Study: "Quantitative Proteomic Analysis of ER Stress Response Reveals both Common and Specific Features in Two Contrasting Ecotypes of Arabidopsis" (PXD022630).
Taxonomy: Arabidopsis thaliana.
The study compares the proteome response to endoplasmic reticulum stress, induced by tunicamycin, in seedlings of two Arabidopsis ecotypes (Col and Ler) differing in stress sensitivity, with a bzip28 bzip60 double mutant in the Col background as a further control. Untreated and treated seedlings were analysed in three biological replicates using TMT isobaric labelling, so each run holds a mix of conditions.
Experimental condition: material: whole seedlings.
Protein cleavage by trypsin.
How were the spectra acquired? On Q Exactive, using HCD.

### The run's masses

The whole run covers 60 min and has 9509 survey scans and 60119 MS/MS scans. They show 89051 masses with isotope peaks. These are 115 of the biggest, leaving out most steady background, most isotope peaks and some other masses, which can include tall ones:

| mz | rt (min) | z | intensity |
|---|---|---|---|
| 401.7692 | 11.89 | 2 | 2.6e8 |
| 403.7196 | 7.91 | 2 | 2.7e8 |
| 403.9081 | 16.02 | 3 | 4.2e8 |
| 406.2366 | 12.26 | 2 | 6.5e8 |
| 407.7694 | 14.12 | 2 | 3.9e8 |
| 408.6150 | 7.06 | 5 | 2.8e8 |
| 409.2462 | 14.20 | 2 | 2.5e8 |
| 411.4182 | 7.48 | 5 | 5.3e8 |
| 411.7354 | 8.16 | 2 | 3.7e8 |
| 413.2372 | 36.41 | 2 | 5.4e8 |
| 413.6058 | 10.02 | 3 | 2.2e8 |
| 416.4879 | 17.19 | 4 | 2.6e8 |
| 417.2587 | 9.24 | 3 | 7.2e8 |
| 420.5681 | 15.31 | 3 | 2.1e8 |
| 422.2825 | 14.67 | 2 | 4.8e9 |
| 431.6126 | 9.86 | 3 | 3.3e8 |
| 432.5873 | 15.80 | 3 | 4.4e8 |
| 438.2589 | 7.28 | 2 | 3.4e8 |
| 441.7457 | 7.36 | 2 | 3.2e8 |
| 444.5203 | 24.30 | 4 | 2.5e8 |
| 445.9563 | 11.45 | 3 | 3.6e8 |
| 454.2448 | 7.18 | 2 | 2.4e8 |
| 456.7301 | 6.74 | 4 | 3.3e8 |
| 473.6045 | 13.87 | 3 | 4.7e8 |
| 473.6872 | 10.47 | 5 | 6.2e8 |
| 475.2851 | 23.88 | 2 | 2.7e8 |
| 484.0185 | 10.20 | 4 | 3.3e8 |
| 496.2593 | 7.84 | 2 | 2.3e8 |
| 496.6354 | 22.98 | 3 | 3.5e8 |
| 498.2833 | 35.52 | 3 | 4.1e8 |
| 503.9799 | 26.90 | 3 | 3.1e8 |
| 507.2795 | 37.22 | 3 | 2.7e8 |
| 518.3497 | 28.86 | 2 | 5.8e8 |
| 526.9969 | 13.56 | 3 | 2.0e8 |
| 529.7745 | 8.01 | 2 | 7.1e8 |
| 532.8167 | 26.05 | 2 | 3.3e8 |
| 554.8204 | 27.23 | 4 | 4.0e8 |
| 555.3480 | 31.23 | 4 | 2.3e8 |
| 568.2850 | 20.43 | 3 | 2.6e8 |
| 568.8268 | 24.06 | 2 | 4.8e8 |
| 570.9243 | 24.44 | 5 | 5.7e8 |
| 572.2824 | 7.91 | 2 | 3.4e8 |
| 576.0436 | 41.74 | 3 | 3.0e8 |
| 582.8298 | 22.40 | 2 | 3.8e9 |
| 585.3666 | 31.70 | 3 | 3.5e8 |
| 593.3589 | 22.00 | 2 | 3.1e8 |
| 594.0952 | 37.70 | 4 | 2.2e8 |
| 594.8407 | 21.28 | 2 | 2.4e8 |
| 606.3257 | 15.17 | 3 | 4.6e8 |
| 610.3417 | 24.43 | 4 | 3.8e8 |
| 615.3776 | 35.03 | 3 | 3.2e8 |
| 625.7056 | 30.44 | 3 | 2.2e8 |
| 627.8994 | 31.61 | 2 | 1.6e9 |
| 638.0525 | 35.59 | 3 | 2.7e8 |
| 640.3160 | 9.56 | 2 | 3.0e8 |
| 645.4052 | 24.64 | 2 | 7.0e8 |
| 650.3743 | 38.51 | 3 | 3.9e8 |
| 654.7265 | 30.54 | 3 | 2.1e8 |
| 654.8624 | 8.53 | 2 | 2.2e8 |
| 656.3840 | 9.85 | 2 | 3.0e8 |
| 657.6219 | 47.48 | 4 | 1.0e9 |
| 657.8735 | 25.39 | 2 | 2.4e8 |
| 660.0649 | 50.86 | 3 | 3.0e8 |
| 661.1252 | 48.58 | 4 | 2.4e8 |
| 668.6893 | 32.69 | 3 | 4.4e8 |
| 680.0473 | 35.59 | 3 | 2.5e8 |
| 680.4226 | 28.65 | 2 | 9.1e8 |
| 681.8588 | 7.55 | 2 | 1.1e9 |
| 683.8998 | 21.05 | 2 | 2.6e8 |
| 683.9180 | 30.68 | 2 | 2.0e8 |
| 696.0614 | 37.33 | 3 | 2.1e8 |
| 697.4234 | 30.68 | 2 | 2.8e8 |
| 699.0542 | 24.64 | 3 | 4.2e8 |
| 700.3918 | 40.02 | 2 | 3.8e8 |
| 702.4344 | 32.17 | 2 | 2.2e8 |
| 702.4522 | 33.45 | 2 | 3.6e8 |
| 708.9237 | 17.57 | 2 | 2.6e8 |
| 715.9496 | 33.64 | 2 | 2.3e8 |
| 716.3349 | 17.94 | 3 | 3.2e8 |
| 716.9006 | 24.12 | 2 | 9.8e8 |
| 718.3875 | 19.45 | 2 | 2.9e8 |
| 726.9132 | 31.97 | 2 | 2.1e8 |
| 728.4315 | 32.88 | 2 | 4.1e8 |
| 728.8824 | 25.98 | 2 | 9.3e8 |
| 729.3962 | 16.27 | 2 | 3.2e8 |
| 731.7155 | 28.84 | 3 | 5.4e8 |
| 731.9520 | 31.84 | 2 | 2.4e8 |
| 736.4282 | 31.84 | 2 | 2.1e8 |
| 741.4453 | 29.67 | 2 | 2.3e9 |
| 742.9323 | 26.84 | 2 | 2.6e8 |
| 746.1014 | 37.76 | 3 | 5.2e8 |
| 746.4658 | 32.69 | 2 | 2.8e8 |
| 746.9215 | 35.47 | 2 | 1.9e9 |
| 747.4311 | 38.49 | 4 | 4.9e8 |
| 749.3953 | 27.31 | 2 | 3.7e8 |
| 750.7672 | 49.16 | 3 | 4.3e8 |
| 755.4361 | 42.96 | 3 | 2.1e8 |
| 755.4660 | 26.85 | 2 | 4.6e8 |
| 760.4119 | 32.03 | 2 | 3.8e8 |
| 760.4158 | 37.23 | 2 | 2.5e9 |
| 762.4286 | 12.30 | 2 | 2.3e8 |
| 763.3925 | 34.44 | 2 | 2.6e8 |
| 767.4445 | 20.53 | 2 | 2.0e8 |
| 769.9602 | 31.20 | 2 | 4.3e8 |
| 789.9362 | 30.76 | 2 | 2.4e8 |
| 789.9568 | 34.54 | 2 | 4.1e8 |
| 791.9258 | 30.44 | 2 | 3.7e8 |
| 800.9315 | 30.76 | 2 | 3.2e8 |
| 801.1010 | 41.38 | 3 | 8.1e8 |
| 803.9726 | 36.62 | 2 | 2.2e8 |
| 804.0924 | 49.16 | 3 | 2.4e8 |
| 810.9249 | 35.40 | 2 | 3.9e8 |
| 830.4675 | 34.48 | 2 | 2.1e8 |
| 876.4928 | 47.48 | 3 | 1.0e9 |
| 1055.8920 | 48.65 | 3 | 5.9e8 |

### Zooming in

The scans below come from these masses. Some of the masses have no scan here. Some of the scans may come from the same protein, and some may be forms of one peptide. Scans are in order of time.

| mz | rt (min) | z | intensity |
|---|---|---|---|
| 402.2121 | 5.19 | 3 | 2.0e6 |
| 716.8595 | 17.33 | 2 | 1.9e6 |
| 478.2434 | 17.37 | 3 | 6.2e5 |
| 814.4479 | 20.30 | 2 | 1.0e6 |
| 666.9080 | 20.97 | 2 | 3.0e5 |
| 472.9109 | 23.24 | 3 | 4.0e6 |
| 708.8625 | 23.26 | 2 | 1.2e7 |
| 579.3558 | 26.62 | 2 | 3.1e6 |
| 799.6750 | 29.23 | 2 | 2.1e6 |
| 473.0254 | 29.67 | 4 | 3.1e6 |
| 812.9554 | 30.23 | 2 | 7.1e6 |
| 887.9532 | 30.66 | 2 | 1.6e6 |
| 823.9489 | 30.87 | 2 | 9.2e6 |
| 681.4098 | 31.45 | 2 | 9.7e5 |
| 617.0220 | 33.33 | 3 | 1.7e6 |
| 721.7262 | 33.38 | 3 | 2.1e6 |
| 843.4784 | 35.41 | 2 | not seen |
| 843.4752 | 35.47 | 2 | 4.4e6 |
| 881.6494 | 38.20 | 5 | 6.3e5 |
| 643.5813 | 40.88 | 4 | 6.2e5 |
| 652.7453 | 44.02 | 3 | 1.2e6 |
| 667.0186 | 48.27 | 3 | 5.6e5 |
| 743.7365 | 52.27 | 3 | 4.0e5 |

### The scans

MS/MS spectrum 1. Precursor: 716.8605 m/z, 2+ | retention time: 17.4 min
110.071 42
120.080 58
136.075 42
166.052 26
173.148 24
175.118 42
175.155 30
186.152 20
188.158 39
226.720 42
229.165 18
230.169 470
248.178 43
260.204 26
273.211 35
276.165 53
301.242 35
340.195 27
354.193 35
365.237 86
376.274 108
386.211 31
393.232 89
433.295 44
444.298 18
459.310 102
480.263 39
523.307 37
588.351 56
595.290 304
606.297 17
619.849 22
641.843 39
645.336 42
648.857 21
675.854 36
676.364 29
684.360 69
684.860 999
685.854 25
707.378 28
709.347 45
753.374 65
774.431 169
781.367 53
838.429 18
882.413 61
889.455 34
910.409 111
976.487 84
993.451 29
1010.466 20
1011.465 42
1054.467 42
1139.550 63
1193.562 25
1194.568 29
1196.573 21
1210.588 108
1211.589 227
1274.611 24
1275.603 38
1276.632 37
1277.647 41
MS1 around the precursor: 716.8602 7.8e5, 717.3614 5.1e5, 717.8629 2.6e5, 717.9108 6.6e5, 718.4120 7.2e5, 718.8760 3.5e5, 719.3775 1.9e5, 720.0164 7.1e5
Best candidate: [TMT6plex]-YSDWEM[Oxidation]K[TMT6plex], 0.99
From: Proline--tRNA ligase, cytoplasmic (At3g62120, Q9M1R2)
Interpreted peaks:
- 684.860: parent-CH4SO++
- 230.169: tag ion
- 595.290: b3
- 774.431: y4-CH4SO
- 910.409: b5
- 376.274: y1
- 459.310: y2-CH4SO
- 393.232: b1
- 365.237: a1
- 976.487: y6-CH4SO
- 753.374: a4
- 882.413: a5
- 588.351: y3-CH4SO
- 781.367: b4
- 136.075: immonium Y
- 480.263: b2
- 523.307: y2
- 889.455: y5-CH4SO
- 993.451: b6-CH4SO
- 838.429: y4

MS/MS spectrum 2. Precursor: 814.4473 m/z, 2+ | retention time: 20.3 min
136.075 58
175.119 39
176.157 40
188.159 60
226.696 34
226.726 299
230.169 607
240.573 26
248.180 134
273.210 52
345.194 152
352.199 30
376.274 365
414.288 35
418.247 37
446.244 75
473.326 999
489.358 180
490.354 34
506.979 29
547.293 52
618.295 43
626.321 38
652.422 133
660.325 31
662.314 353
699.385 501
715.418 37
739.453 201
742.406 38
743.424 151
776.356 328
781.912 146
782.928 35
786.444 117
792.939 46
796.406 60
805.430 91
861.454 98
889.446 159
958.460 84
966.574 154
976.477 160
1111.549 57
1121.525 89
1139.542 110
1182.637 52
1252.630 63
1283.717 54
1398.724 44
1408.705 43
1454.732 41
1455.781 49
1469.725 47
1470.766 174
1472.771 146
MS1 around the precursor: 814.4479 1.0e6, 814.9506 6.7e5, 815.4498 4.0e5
Best candidate: [TMT6plex]-DTTDNISYIK[TMT6plex], 0.99
From: Probable methyltransferase PMT9 (At5g14430, Q8VZV7)
Interpreted peaks:
- 230.169: tag ion
- 376.274: y1
- 662.314: b4
- 776.356: b5
- 739.453: y4
- 489.358: y2
- 976.477: b7
- 889.446: b6
- 966.574: y6
- 345.194: b1
- 652.422: y3
- 1139.542: b8
- 861.454: a6
- 805.430: parent-H2O++
- 1121.525: b8-H2O
- 958.460: b7-H2O
- 446.244: b2
- 1252.630: b9
- 136.075: immonium Y
- 1111.549: a8
- 1283.717: y9
- 547.293: b3
- 1182.637: y8
- 418.247: a2
- 490.354: y2 isotope

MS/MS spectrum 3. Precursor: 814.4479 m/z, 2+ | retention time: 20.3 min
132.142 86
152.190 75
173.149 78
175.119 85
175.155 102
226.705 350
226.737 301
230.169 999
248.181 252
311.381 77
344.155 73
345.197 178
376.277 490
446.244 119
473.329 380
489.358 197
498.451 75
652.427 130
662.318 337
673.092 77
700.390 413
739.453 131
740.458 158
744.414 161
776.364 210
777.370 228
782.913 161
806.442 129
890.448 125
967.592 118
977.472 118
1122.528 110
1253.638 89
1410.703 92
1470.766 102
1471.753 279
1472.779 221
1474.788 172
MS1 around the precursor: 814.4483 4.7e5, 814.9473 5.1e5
The same precursor as scan 2 and at about the same time. Shared peaks include scan 2's b1, b2, b4, b5, y1, y2, y3 and y4.
Best candidate: [TMT6plex]-DTTDNISYIK[TMT6plex], 0.99
From: Probable methyltransferase PMT9 (At5g14430, Q8VZV7)
Interpreted peaks:
- 230.169: tag ion
- 376.277: y1
- 662.318: b4
- 776.364: b5
- 489.358: y2
- 345.197: b1
- 739.453: y4
- 652.427: y3
- 446.244: b2
- 1122.528: b8-NH3

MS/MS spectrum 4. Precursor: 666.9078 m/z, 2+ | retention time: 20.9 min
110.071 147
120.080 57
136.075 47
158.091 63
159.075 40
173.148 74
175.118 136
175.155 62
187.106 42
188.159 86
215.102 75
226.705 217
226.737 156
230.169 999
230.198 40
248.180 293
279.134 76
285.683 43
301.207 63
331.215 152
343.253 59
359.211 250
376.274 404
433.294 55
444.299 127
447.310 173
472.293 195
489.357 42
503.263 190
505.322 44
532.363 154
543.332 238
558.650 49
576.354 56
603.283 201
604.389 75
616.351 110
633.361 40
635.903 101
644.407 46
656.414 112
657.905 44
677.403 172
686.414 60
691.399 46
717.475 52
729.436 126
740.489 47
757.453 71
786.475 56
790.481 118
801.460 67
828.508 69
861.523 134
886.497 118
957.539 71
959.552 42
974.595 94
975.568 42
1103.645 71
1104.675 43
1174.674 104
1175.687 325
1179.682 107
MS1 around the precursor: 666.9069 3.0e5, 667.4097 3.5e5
Best candidate: [TMT6plex]-EIALTEAK[TMT6plex], 0.99
From: Splicing factor SF3a60 homolog (ATO, Q9FG01)
Interpreted peaks:
- 230.169: tag ion
- 376.274: y1
- 359.211: b1
- 543.332: b3
- 472.293: b2
- 447.310: y2
- 677.403: y4
- 331.215: a1
- 861.523: y6
- 444.299: a2
- 790.481: y5
- 886.497: b6
- 656.414: b4
- 974.595: y7
- 757.453: b5
- 957.539: b7
- 576.354: y3
- 657.905: parent-H2O++

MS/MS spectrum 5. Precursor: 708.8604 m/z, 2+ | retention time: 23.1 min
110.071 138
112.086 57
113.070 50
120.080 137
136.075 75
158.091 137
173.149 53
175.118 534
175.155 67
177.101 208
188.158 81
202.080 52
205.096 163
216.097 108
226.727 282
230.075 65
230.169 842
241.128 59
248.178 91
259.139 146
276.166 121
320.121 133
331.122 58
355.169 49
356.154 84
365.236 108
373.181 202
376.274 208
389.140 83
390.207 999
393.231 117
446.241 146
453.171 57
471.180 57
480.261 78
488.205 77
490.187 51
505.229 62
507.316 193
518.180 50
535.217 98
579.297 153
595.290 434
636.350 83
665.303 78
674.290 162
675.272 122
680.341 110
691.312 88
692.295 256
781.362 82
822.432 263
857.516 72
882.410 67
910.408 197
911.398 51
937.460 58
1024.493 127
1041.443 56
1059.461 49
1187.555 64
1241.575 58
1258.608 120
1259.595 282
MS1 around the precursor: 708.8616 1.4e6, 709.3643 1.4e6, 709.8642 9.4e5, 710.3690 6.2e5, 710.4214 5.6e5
Against scan 1, the neutral mass is about 16.00 Da lighter. Recurring here: that scan's b1, b2, b3, b4, b5 and y1. Moved by the same mass: scan 1's y2 to 507.316, y4 to 822.432.
Best candidate: [TMT6plex]-YSDWEMK[TMT6plex], 0.99
From: Proline--tRNA ligase, cytoplasmic (At3g62120, Q9M1R2)
Interpreted peaks:
- 230.169: tag ion
- 595.290: b3
- 822.432: y4
- 376.274: y1
- 910.408: b5
- 507.316: y2
- 1024.493: y6
- 393.231: b1
- 365.236: a1
- 389.140: internal-SDW
- 636.350: y3
- 781.362: b4
- 480.261: b2
- 136.075: immonium Y
- 882.410: a5
- 937.460: y5
- 1041.443: b6
- 911.398: b5 isotope
- 518.180: internal-SDWE

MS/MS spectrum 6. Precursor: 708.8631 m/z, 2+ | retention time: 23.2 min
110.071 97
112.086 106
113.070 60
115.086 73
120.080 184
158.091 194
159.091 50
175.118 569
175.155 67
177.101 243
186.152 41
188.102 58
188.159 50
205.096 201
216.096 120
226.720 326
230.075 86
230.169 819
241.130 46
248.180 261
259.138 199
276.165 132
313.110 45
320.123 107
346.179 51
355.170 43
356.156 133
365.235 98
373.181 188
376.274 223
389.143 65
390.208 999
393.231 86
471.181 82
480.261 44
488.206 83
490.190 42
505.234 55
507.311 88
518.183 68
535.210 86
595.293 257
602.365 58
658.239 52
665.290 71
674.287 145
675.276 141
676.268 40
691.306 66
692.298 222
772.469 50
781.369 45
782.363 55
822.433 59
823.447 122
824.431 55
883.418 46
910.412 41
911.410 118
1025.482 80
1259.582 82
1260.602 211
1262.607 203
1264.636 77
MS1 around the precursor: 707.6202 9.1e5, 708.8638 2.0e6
Same precursor as scan 5 and at about the same time. The peaks in common include that scan's b1, b2, b3, b4, b5, y1, y2 and y4.
Best candidate: [TMT6plex]-YSDWEMK[TMT6plex], 0.90
From: Proline--tRNA ligase, cytoplasmic (At3g62120, Q9M1R2)
Interpreted peaks:
- 230.169: tag ion
- 595.293: b3
- 376.274: y1
- 365.235: a1
- 507.311: y2
- 393.231: b1
- 822.433: y4
- 159.091: immonium W
- 781.369: b4
- 480.261: b2
- 910.412: b5

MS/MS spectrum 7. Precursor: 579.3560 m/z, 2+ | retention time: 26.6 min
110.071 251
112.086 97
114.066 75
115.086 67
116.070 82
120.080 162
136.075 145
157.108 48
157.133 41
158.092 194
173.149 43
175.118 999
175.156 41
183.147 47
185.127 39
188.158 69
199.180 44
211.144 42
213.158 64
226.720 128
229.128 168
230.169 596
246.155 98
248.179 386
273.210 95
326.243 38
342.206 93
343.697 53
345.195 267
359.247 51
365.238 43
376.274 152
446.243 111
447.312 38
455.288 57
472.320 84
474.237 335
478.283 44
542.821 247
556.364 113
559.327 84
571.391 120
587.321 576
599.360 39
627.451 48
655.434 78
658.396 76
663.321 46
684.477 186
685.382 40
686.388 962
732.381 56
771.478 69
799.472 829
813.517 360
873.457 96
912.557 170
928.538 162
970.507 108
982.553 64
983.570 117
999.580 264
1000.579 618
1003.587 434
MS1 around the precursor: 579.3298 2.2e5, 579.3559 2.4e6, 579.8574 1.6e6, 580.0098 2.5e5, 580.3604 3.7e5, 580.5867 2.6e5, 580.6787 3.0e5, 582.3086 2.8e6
Best candidate: [TMT6plex]-DEIVLIAR, 0.99
From: Probable methyltransferase PMT9 (At5g14430, Q8VZV7)
Interpreted peaks:
- 175.118: y1
- 686.388: b4
- 799.472: b5
- 230.169: tag ion
- 587.321: b3
- 813.517: y7
- 474.237: b2
- 345.195: b1
- 158.092: y1-NH3
- 684.477: y6
- 912.557: b6
- 229.128: y2-NH3
- 571.391: y5
- 446.243: a2
- 246.155: y2
- 112.086: immonium R-NH3
- 342.206: internal-EIV
- 472.320: y4
- 559.327: a3
- 658.396: a4
- 771.478: a5
- 213.158: internal-IV
- 455.288: internal-EIVL
- 157.108: y1-H2O
- 157.133: internal-IA-CO
- 185.127: internal-IA
- 326.243: internal-IVL

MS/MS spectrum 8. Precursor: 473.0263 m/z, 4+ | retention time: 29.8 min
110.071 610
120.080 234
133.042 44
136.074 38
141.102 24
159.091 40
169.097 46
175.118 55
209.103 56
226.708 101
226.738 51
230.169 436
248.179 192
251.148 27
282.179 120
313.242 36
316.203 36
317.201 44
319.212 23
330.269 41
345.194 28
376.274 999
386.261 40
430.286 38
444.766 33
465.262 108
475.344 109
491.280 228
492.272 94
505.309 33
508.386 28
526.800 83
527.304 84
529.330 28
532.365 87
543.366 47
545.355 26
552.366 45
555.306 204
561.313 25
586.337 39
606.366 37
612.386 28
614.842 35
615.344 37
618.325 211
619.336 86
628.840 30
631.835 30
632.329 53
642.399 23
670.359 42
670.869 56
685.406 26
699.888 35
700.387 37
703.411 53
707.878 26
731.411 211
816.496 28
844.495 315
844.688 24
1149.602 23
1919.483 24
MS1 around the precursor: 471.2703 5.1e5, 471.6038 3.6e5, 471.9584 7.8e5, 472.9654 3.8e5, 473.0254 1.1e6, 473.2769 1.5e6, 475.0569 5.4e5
Best candidate: [TMT6plex]-ATTDLLHAGFTGVK[TMT6plex], 0.99
From: Thiosulfate sulfurtransferase 16, chloroplastic (STR16, Q39129)
Interpreted peaks:
- 376.274: y1
- 110.071: immonium H
- 230.169: tag ion
- 844.495: b6
- 120.080: immonium F
- 491.280: b7++
- 618.325: b4
- 731.411: b5
- 555.306: b9++
- 475.344: y2
- 532.365: y3
- 619.336: b4 isotope
- 527.304: b8++ isotope
- 526.800: b8++
- 670.869: b11-H2O++ isotope
- 209.103: internal-HA
- 703.411: a5
- 670.359: b11-H2O++
- 628.840: b10++
- 816.496: a6
- 251.148: internal-LH
- 707.878: b12++

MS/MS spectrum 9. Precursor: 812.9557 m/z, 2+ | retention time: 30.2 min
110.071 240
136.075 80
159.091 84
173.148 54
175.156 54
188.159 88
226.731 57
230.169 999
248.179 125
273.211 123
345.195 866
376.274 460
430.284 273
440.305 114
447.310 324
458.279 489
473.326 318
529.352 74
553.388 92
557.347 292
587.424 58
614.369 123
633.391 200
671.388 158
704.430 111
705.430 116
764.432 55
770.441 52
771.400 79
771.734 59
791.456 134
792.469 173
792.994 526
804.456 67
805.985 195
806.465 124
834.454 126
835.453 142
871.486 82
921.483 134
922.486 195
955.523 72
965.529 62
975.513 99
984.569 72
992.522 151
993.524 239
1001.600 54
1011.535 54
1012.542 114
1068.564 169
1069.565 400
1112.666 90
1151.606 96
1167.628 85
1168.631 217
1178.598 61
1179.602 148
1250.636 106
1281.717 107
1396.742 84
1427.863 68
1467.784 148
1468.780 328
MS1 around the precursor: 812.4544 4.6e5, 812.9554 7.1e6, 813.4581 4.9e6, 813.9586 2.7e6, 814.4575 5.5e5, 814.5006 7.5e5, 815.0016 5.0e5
Best candidate: [TMT6plex]-DIVGGYSAWAK[TMT6plex], 0.99
From: Thiosulfate sulfurtransferase 16, chloroplastic (STR16, Q39129)
Interpreted peaks:
- 230.169: tag ion
- 345.195: b1
- 458.279: b2
- 376.274: y1
- 447.310: y2
- 557.347: b3
- 430.284: a2
- 993.524: y7-H2O
- 633.391: y3
- 1068.564: y8
- 671.388: b5
- 992.522: b8
- 791.456: y5
- 921.483: b7
- 834.454: b6
- 806.465: a6
- 614.369: b4
- 704.430: y4
- 1167.628: y9
- 159.091: immonium W
- 136.075: immonium Y
- 529.352: a3
- 1178.598: b9
- 1011.535: y7

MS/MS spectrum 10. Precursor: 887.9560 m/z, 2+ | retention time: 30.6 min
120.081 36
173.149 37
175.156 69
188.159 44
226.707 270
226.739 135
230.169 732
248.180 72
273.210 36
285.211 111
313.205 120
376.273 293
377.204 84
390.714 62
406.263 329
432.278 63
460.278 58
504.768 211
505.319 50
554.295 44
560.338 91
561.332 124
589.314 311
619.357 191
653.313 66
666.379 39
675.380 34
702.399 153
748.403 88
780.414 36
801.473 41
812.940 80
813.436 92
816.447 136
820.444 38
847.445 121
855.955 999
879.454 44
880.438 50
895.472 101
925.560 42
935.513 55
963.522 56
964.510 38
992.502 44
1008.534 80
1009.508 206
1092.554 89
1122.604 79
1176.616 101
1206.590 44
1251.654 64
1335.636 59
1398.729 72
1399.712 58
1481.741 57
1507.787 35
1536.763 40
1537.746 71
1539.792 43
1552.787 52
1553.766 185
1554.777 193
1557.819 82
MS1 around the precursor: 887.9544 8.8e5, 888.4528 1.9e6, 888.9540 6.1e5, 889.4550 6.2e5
Best candidate: [TMT6plex]-M[Oxidation]FEINFENEK[TMT6plex], 0.99
From: Proline--tRNA ligase, cytoplasmic (At3g62120, Q9M1R2)
Interpreted peaks:
- 855.955: parent-CH4SO++
- 230.169: tag ion
- 589.314: b3-CH4SO
- 376.273: y1
- 1009.508: y6
- 619.357: y3
- 702.399: b4-CH4SO
- 816.447: b5-CH4SO
- 895.472: y5
- 1092.554: b7-CH4SO
- 748.403: y4
- 377.204: b1
- 1122.604: y7
- 1398.729: y9
- 653.313: b3
- 1251.654: y8
- 1335.636: b9-CH4SO
- 460.278: b2-CH4SO
- 1399.712: y9 isotope
- 963.522: b6-CH4SO
- 505.319: y2
- 880.438: b5
- 1206.590: b8-CH4SO
- 879.454: parent-NH3++
- 992.502: y6-NH3
- 964.510: b6-CH4SO isotope
- 120.081: immonium F

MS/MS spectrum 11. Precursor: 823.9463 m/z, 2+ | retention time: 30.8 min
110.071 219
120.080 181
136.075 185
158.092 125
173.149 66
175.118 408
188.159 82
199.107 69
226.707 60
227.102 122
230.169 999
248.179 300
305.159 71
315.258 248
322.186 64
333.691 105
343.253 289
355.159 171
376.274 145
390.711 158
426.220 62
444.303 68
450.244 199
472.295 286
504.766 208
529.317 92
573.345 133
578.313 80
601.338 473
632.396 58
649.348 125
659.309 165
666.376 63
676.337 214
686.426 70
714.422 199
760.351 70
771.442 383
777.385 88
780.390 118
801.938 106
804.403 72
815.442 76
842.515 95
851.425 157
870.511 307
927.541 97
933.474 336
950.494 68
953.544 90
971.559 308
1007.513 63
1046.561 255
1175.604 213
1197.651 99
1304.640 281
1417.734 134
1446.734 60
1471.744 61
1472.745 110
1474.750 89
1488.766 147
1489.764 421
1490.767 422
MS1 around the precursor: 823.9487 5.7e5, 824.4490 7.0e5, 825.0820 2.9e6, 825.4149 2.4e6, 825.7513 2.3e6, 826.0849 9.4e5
Best candidate: [TMT6plex]-LEEIGVTPEQFR, 0.99
From: Probable methyltransferase PMT9 (At5g14430, Q8VZV7)
Interpreted peaks:
- 230.169: tag ion
- 601.338: b3
- 175.118: y1
- 771.442: b5
- 933.474: y8
- 971.559: b7
- 870.511: b6
- 343.253: b1
- 472.295: b2
- 1304.640: y11
- 1046.561: y9
- 315.258: a1
- 676.337: y5
- 1175.604: y10
- 714.422: b4
- 450.244: y3
- 120.080: immonium F
- 355.159: internal-PEQ
- 659.309: y5-NH3
- 573.345: a3
- 158.092: y1-NH3
- 227.102: internal-PE
- 1197.651: b9
- 842.515: a6
- 953.544: b7-H2O
- 777.385: y6
- 815.442: parent-NH3++
- 305.159: y2-NH3
- 686.426: a4
- 199.107: internal-TP
- 444.303: a2
- 322.186: y2
Looks chimeric with: [TMT6plex]-AFSNMAVGYNNVDVEAANK[TMT6plex], 3+, precursor 824.75. Ions: y1 376.274, y4 632.396, b4 649.348, b5 780.390, b6 851.425, b7 950.494, b8 1007.513

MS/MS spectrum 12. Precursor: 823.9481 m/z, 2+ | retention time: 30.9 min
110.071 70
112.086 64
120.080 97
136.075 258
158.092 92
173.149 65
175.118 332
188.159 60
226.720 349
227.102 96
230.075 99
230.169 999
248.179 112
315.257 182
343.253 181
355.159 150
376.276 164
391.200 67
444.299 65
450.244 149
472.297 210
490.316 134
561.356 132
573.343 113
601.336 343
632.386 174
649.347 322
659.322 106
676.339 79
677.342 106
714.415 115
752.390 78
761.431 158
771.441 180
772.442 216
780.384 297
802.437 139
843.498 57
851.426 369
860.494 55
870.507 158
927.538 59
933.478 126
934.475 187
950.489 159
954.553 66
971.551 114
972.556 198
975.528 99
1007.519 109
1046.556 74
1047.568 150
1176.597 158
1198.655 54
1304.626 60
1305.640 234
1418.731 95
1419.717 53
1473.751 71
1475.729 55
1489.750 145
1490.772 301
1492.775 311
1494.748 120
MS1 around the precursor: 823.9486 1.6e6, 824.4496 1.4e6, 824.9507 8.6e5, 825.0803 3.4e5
Same precursor as scan 11 and at about the same time. The peaks in common include scan 11's b6, b7, y1, y3, y5, y8, y9 and y11.
Best candidate: [TMT6plex]-LEEIGVTPEQFR, 0.99
From: Probable methyltransferase PMT9 (At5g14430, Q8VZV7)
Interpreted peaks:
- 230.169: tag ion
- 601.336: b3
- 175.118: y1
- 472.297: b2
- 315.257: a1
- 343.253: b1
- 771.441: b5
- 870.507: b6
- 355.159: internal-PEQ
- 450.244: y3
- 933.478: y8
- 714.415: b4
- 971.551: b7
- 573.343: a3
- 120.080: immonium F
- 158.092: y1-NH3
- 676.339: y5
- 1046.556: y9
- 444.299: a2
- 112.086: immonium R-NH3
- 1304.626: y11
Looks chimeric with: [TMT6plex]-AFSNMAVGYNNVDVEAANK[TMT6plex], 3+, precursor 824.75. Ions: y1 376.276, y2 490.316, y3 561.356, y4 632.386, b4 649.347, y5 761.431, b5 780.384, b6 851.426, y6 860.494, b7 950.489, y7 975.528, b8 1007.519

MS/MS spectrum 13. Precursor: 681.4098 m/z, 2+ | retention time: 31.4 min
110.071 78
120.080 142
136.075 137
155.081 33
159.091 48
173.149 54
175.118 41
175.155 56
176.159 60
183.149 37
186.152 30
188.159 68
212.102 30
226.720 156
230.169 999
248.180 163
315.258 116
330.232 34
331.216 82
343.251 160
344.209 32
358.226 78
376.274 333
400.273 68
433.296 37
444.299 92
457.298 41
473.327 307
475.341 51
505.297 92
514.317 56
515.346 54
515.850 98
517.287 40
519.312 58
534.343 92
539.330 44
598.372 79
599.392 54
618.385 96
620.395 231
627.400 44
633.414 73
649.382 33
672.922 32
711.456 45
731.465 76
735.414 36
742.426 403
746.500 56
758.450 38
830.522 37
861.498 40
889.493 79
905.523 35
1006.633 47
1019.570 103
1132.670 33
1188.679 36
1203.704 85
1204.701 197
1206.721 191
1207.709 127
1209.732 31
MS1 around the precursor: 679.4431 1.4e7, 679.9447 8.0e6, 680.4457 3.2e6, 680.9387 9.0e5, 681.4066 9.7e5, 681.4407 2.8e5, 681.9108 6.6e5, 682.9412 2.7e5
Best candidate: [TMT6plex]-IGGGLDFPK[TMT6plex], 0.99
From: 2-oxoadipate dioxygenase/decarboxylase (AT9943_LOCUS2270, A0A7G2DTF4)
Interpreted peaks:
- 230.169: tag ion
- 742.426: b6
- 376.274: y1
- 473.327: y2
- 620.395: y3
- 343.251: b1
- 120.080: immonium F
- 315.258: a1
- 1019.570: y8
- 889.493: b7
- 400.273: b2
- 514.317: b4
- 627.400: b5
- 457.298: b3
- 861.498: a7
- 735.414: y4
- 905.523: y6

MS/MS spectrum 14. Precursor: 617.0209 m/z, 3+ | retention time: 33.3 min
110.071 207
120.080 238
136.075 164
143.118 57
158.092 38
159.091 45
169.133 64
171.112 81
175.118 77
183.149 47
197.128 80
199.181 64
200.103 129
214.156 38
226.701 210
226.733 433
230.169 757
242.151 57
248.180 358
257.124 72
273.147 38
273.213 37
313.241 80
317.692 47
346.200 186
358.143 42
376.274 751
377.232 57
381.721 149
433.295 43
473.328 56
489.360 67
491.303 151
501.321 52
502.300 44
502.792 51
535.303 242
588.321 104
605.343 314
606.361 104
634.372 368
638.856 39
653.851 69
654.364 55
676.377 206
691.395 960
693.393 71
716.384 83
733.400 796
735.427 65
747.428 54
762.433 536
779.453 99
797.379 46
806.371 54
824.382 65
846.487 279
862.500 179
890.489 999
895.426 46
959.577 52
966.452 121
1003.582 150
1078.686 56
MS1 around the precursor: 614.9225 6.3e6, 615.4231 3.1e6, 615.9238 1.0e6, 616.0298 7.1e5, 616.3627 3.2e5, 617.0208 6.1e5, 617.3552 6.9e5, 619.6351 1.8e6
Best candidate: [TMT6plex]-FTGVGAQILGANDK[TMT6plex], 0.99
From: Tocopherol cyclase, chloroplastic (VTE1, Q94FY7)
Interpreted peaks:
- 890.489: b7
- 691.395: b5
- 733.400: y5
- 230.169: tag ion
- 376.274: y1
- 762.433: b6
- 634.372: b4
- 605.343: y3
- 846.487: y6
- 535.303: b3
- 120.080: immonium F
- 676.377: y4
- 862.500: a7
- 491.303: y2
- 1003.582: b8
- 200.103: internal-AQ
- 588.321: y3-NH3
- 716.384: y5-NH3
- 171.112: internal-LG
- 257.124: internal-GAQ
- 242.151: internal-QI
- 377.232: b1
- 143.118: internal-LG-CO
- 959.577: y7
- 214.156: internal-QI-CO

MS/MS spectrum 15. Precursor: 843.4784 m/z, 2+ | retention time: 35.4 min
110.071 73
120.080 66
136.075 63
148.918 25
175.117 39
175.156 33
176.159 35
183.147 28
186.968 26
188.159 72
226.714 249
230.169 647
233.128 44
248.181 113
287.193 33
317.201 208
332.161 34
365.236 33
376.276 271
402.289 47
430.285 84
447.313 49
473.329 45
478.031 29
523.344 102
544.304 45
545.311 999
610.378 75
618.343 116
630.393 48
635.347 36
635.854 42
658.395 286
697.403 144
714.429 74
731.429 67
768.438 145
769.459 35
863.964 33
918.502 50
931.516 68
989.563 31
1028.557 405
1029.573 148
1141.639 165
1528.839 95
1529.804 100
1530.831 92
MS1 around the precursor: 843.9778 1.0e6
Best candidate: [TMT6plex]-SLDLPYASSFK[TMT6plex], 0.99
From: 2-oxoadipate dioxygenase/decarboxylase (AT9943_LOCUS2270, A0A7G2DTF4)
Interpreted peaks:
- 545.311: b3
- 230.169: tag ion
- 1028.557: y7
- 658.395: b4
- 376.276: y1
- 317.201: b1
- 1141.639: y8
- 1029.573: y7 isotope
- 768.438: y5
- 697.403: y4
- 523.344: y2
- 430.285: b2
- 610.378: y3
- 931.516: y6
- 120.080: immonium F
- 136.075: immonium Y
- 918.502: b6
- 630.393: a4
- 402.289: a2
- 332.161: internal-PYA
- 989.563: b7

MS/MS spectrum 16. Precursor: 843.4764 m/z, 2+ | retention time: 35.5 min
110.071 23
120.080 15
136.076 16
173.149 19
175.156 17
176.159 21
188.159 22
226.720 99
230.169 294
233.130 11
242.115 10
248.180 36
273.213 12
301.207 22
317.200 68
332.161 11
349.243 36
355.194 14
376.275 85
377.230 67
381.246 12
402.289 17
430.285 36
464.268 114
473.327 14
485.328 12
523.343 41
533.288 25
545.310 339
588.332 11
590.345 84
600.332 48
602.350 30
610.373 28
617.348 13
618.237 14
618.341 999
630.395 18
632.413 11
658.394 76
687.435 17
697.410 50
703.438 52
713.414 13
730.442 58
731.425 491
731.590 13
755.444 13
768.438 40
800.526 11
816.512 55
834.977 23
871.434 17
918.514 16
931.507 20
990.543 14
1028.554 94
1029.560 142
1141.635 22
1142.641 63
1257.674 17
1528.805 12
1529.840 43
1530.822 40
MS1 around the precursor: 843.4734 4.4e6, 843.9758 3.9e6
Same precursor as scan 15 and at about the same time. Recurring here: scan 15's y1, y2, y3, y4, y5, y6, y7 and y8.
Best candidate: [TMT6plex]-SLDLPYASSFK[TMT6plex], 0.99
From: 2-oxoadipate dioxygenase/decarboxylase (AT9943_LOCUS2270, A0A7G2DTF4)
Interpreted peaks:
- 545.310: b3
- 230.169: tag ion
- 1028.554: y7
- 376.275: y1
- 658.394: b4
- 317.200: b1
- 697.410: y4
- 523.343: y2
- 768.438: y5
- 430.285: b2
- 610.373: y3
- 1141.635: y8
- 931.507: y6
- 630.395: a4
- 402.289: a2
- 918.514: b6
- 136.076: immonium Y
- 120.080: immonium F
- 755.444: b5
- 332.161: internal-PYA

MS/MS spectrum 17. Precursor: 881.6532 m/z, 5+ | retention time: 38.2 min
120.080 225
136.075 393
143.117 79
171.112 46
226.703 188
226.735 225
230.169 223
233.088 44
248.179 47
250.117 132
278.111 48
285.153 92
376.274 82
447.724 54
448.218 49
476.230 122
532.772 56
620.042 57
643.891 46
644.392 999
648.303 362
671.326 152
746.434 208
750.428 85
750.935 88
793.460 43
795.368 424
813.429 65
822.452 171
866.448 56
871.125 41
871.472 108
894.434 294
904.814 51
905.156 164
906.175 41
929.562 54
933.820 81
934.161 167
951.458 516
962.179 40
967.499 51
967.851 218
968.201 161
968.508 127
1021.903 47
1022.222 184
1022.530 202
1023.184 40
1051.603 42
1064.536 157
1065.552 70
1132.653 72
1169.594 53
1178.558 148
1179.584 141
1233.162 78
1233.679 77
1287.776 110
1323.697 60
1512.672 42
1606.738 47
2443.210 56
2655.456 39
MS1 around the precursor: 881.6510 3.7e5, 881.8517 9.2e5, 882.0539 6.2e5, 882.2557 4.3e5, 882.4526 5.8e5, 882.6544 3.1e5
Best candidate: [TMT6plex]-DSTDFVGLNYYTSTFSNYNEK[TMT6plex]PDPSK[TMT6plex]PSWK[TMT6plex], 0.99
From: Beta-glucosidase 21 (BGLU21, Q9C525)
Interpreted peaks:
- 644.392: y7++
- 951.458: b7
- 795.368: b5
- 136.075: immonium Y
- 648.303: b4
- 894.434: b6
- 120.080: immonium F
- 230.169: tag ion
- 746.434: y4
- 934.161: y18+++ isotope
- 1064.536: b8
- 1178.558: b9
- 250.117: internal-NY-CO
- 1287.776: y7
- 871.472: y16+++ isotope
- 285.153: internal-GLN
- 750.935: y9++ isotope
- 750.428: y9++
- 376.274: y1
- 933.820: y18+++
- 143.117: internal-GL-CO
- 1065.552: b8 isotope
- 866.448: a6
- 967.499: y19+++
- 904.814: y17+++
- 448.218: internal-GLNY
- 278.111: internal-NY
- 171.112: internal-GL
- 871.125: y16+++

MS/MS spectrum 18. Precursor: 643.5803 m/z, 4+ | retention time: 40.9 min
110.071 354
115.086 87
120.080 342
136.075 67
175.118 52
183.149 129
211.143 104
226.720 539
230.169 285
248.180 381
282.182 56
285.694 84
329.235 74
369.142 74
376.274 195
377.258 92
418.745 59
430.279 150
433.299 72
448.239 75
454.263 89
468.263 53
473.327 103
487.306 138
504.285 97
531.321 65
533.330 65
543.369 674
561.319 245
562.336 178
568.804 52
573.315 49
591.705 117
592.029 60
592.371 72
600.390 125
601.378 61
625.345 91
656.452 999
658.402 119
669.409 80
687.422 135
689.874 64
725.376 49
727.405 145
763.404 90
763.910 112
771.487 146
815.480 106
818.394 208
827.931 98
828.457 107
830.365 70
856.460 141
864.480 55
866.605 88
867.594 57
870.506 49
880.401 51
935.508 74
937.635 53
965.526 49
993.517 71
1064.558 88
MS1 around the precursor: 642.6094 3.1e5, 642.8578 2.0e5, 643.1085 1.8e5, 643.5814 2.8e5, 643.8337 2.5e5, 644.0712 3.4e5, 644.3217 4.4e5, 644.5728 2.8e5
Best candidate: no reliable match

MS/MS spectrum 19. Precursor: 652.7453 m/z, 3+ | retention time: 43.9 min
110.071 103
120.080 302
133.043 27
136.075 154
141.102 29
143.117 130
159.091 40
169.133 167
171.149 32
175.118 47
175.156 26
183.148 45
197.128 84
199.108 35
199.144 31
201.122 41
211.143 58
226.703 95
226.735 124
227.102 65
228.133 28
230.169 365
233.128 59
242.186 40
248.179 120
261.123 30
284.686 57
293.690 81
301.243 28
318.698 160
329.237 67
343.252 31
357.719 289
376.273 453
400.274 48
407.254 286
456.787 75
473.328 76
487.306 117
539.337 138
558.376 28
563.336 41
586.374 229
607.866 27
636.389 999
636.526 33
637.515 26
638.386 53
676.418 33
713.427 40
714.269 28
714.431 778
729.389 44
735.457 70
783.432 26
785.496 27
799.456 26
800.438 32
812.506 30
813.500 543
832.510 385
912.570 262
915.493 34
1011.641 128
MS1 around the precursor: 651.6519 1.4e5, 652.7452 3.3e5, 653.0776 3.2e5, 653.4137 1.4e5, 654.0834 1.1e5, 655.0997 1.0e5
Best candidate: [TMT6plex]-VASVQVVVIPVPYK[TMT6plex], 0.99
From: Proline--tRNA ligase, cytoplasmic (At3g62120, Q9M1R2)
Interpreted peaks:
- 636.389: y3
- 714.431: b5
- 813.500: b6
- 376.273: y1
- 832.510: y5
- 230.169: tag ion
- 912.570: b7
- 586.374: b4
- 169.133: internal-PV-CO
- 318.698: y3++
- 136.075: immonium Y
- 539.337: y2
- 1011.641: b8
- 487.306: b3
- 197.128: internal-PV
- 735.457: y4
- 329.237: b1
- 233.128: internal-PY-CO
- 211.143: internal-IP
- 400.274: b2
- 183.148: internal-IP-CO
- 171.149: internal-VV-CO
- 199.144: internal-VV
- 261.123: internal-PY
- 558.376: a4
- 228.133: internal-VQ
- 301.243: a1
- 785.496: a6

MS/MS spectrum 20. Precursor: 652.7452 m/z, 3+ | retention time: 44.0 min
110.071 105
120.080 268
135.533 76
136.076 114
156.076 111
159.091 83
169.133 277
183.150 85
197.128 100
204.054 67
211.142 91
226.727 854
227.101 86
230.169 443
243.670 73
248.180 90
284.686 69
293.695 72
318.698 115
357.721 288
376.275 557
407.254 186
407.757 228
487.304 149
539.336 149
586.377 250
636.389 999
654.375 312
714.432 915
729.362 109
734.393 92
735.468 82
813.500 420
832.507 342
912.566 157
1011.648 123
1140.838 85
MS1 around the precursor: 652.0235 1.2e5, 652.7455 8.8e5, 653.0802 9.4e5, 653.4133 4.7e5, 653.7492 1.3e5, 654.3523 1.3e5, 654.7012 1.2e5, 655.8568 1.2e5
The same precursor as scan 19 and at about the same time. Shared peaks include that scan's b5, b6, b7, y1, y2, y3, y3++ and y5.
Best candidate: [TMT6plex]-VASVQVVVIPVPYK[TMT6plex], 0.99
From: Proline--tRNA ligase, cytoplasmic (At3g62120, Q9M1R2)
Interpreted peaks:
- 636.389: y3
- 714.432: b5
- 376.275: y1
- 230.169: tag ion
- 813.500: b6
- 832.507: y5
- 169.133: internal-PV-CO
- 586.377: b4
- 912.566: b7
- 487.304: b3
- 539.336: y2
- 318.698: y3++
- 136.076: immonium Y
- 197.128: internal-PV
- 211.142: internal-IP
- 183.150: internal-IP-CO

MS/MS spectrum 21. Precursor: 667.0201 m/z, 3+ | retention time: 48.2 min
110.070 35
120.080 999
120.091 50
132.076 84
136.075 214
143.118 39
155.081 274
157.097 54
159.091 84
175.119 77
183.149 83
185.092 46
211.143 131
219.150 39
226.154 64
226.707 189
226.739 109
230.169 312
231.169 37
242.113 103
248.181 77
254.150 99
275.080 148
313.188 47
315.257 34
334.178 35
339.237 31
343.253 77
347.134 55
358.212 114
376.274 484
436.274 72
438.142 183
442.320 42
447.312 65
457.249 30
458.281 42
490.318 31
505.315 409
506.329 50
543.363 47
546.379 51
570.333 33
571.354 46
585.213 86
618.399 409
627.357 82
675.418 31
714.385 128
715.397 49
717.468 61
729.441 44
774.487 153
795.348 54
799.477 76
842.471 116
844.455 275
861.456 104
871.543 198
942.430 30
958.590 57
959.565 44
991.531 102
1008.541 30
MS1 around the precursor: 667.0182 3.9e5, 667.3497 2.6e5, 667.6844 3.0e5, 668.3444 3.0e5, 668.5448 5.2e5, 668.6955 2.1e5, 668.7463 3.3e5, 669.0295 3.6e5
Best candidate: NC[Carbamidomethyl]YFPLFVSPGVLEK[TMT6plex], 0.99
From: Proline--tRNA ligase, cytoplasmic (At3g62120, Q9M1R2)
Interpreted peaks:
- 120.080: immonium F
- 376.274: y1
- 618.399: y3
- 505.315: y2
- 230.169: tag ion
- 155.081: internal-PG
- 136.075: immonium Y
- 871.543: y6
- 438.142: b3
- 774.487: y5
- 275.080: b2
- 211.143: internal-PL
- 358.212: internal-FPL
- 242.113: internal-SPG
- 254.150: internal-PGV
- 585.213: b4
- 183.149: internal-PL-CO
- 436.274: y6++
- 717.468: y4
- 795.348: b6
- 157.097: internal-GV
- 185.092: internal-SP
- 231.169: tag ion isotope
- 334.178: internal-FVS

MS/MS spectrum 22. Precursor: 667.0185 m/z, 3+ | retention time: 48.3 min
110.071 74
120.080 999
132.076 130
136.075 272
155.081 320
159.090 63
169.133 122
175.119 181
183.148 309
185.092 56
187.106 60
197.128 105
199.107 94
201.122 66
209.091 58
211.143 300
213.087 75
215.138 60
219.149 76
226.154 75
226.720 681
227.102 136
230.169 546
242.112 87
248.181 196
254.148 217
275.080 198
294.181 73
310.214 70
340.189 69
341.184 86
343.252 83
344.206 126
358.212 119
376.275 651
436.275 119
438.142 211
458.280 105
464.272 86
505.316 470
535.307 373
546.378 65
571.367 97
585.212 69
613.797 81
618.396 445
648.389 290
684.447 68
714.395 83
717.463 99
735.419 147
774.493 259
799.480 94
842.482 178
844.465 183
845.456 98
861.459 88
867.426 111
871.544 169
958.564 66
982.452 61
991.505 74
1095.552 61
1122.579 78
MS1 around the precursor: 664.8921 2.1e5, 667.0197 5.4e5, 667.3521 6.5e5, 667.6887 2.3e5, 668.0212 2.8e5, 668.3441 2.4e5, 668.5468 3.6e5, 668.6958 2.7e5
Same precursor as scan 21 and at about the same time. The peaks in common include scan 21's b4, y1, y2, y3, y4, y5, y6 and y6++.
Best candidate: NC[Carbamidomethyl]YFPLFVSPGVLEK[TMT6plex], 0.99
From: Proline--tRNA ligase, cytoplasmic (At3g62120, Q9M1R2)
Interpreted peaks:
- 120.080: immonium F
- 376.275: y1
- 230.169: tag ion
- 505.316: y2
- 618.396: y3
- 136.075: immonium Y
- 774.493: y5
- 254.148: internal-PGV
- 438.142: b3
- 275.080: b2
- 871.544: y6
- 436.275: y6++
- 358.212: internal-FPL
- 717.463: y4
- 242.112: internal-SPG
- 341.184: internal-VSPG
- 585.212: b4
- 958.564: y7

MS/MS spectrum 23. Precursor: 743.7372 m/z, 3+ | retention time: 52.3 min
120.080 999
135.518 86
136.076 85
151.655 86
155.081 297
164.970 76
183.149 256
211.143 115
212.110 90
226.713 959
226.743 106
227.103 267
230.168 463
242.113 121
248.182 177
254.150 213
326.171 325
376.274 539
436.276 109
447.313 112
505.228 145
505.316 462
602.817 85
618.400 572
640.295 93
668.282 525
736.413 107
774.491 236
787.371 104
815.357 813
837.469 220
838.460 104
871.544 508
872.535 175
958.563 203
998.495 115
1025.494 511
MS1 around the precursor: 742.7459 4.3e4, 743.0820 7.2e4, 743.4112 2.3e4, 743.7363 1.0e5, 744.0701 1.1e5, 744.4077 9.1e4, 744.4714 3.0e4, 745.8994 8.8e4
Against scan 21, the neutral mass is about 230.15 Da heavier. Shared peaks include that scan's y1, y2, y3, y5, y6 and y6++. Moved by the same mass: that scan's b2 to 505.228, b3 to 668.282, b4 to 815.357, b6 to 1025.494.
Best candidate: [TMT6plex]-N[Deamidated]C[Carbamidomethyl]YFPLFVSPGVLEK[TMT6plex], 0.99
From: Proline--tRNA ligase, cytoplasmic (At3g62120, Q9M1R2)
Interpreted peaks:
- 120.080: immonium F
- 815.357: b4
- 618.400: y3
- 376.274: y1
- 668.282: b3
- 1025.494: b6
- 871.544: y6
- 230.168: tag ion
- 505.316: y2
- 155.081: internal-PG
- 183.149: internal-PL-CO
- 774.491: y5
- 254.150: internal-PGV
- 958.563: y7
- 872.535: y6 isotope
- 505.228: b2
- 242.113: internal-SPG
- 211.143: internal-PL
- 436.276: y6++
- 787.371: a4
- 640.295: a3
- 136.076: immonium Y

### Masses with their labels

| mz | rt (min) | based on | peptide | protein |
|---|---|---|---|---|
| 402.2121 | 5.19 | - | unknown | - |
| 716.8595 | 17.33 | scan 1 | [TMT6plex]-YSDWEM[Oxidation]K[TMT6plex] | At3g62120 |
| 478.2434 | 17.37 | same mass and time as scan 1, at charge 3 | [TMT6plex]-YSDWEM[Oxidation]K[TMT6plex] | At3g62120 |
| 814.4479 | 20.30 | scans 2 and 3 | [TMT6plex]-DTTDNISYIK[TMT6plex] | At5g14430 |
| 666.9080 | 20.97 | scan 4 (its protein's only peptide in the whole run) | [TMT6plex]-EIALTEAK[TMT6plex] | ATO (rests on one peptide) |
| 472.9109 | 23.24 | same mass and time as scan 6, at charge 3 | [TMT6plex]-YSDWEMK[TMT6plex] | At3g62120 |
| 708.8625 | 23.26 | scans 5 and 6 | [TMT6plex]-YSDWEMK[TMT6plex] | At3g62120 |
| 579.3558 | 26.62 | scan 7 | [TMT6plex]-DEIVLIAR | At5g14430 |
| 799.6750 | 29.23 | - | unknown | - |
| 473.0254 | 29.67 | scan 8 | [TMT6plex]-ATTDLLHAGFTGVK[TMT6plex] | STR16 |
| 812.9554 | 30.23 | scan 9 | [TMT6plex]-DIVGGYSAWAK[TMT6plex] | STR16 |
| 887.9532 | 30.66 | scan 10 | [TMT6plex]-M[Oxidation]FEINFENEK[TMT6plex] | At3g62120 |
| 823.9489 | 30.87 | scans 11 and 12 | [TMT6plex]-LEEIGVTPEQFR | At5g14430 |
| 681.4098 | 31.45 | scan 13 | [TMT6plex]-IGGGLDFPK[TMT6plex] | 2-oxoadipate dioxygenase/decarboxylase (A0A7G2DTF4) |
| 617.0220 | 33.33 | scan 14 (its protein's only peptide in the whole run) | [TMT6plex]-FTGVGAQILGANDK[TMT6plex] | VTE1 (rests on one peptide) |
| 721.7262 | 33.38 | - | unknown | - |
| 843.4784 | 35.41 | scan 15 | [TMT6plex]-SLDLPYASSFK[TMT6plex] | 2-oxoadipate dioxygenase/decarboxylase (A0A7G2DTF4) |
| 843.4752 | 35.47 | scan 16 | [TMT6plex]-SLDLPYASSFK[TMT6plex] | 2-oxoadipate dioxygenase/decarboxylase (A0A7G2DTF4) |
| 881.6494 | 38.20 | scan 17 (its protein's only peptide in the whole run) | [TMT6plex]-DSTDFVGLNYYTSTFSNYNEK[TMT6plex]PDPSK[TMT6plex]PSWK[TMT6plex] | BGLU21 (rests on one peptide) |
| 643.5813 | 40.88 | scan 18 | unknown | - |
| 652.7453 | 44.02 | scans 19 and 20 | [TMT6plex]-VASVQVVVIPVPYK[TMT6plex] | At3g62120 |
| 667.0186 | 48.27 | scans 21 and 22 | NC[Carbamidomethyl]YFPLFVSPGVLEK[TMT6plex] | At3g62120 |
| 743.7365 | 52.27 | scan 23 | [TMT6plex]-N[Deamidated]C[Carbamidomethyl]YFPLFVSPGVLEK[TMT6plex] | At3g62120 |

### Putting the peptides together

- Scans 1, 5, 6, 10, 19, 20, 21, 22 and 23: 4 peptides of Proline--tRNA ligase, cytoplasmic (At3g62120, Q9M1R2). These scans cover residues 108-122, 284-293, 330-343 and 382-388 of its 530 residues.
- Scans 2, 3, 7, 11 and 12: 3 peptides of Probable methyltransferase PMT9 (At5g14430, Q8VZV7). These scans cover residues 419-430, 558-567 and 593-600 of its 612 residues.
- Scans 8 and 9: 2 peptides of Thiosulfate sulfurtransferase 16, chloroplastic (STR16, Q39129). These scans cover residues 89-113 of its 120 residues.
- Scans 13, 15 and 16: 2 peptides of 2-oxoadipate dioxygenase/decarboxylase (AT9943_LOCUS2270, A0A7G2DTF4). These scans cover residues 3-13 and 396-404 of its 622 residues.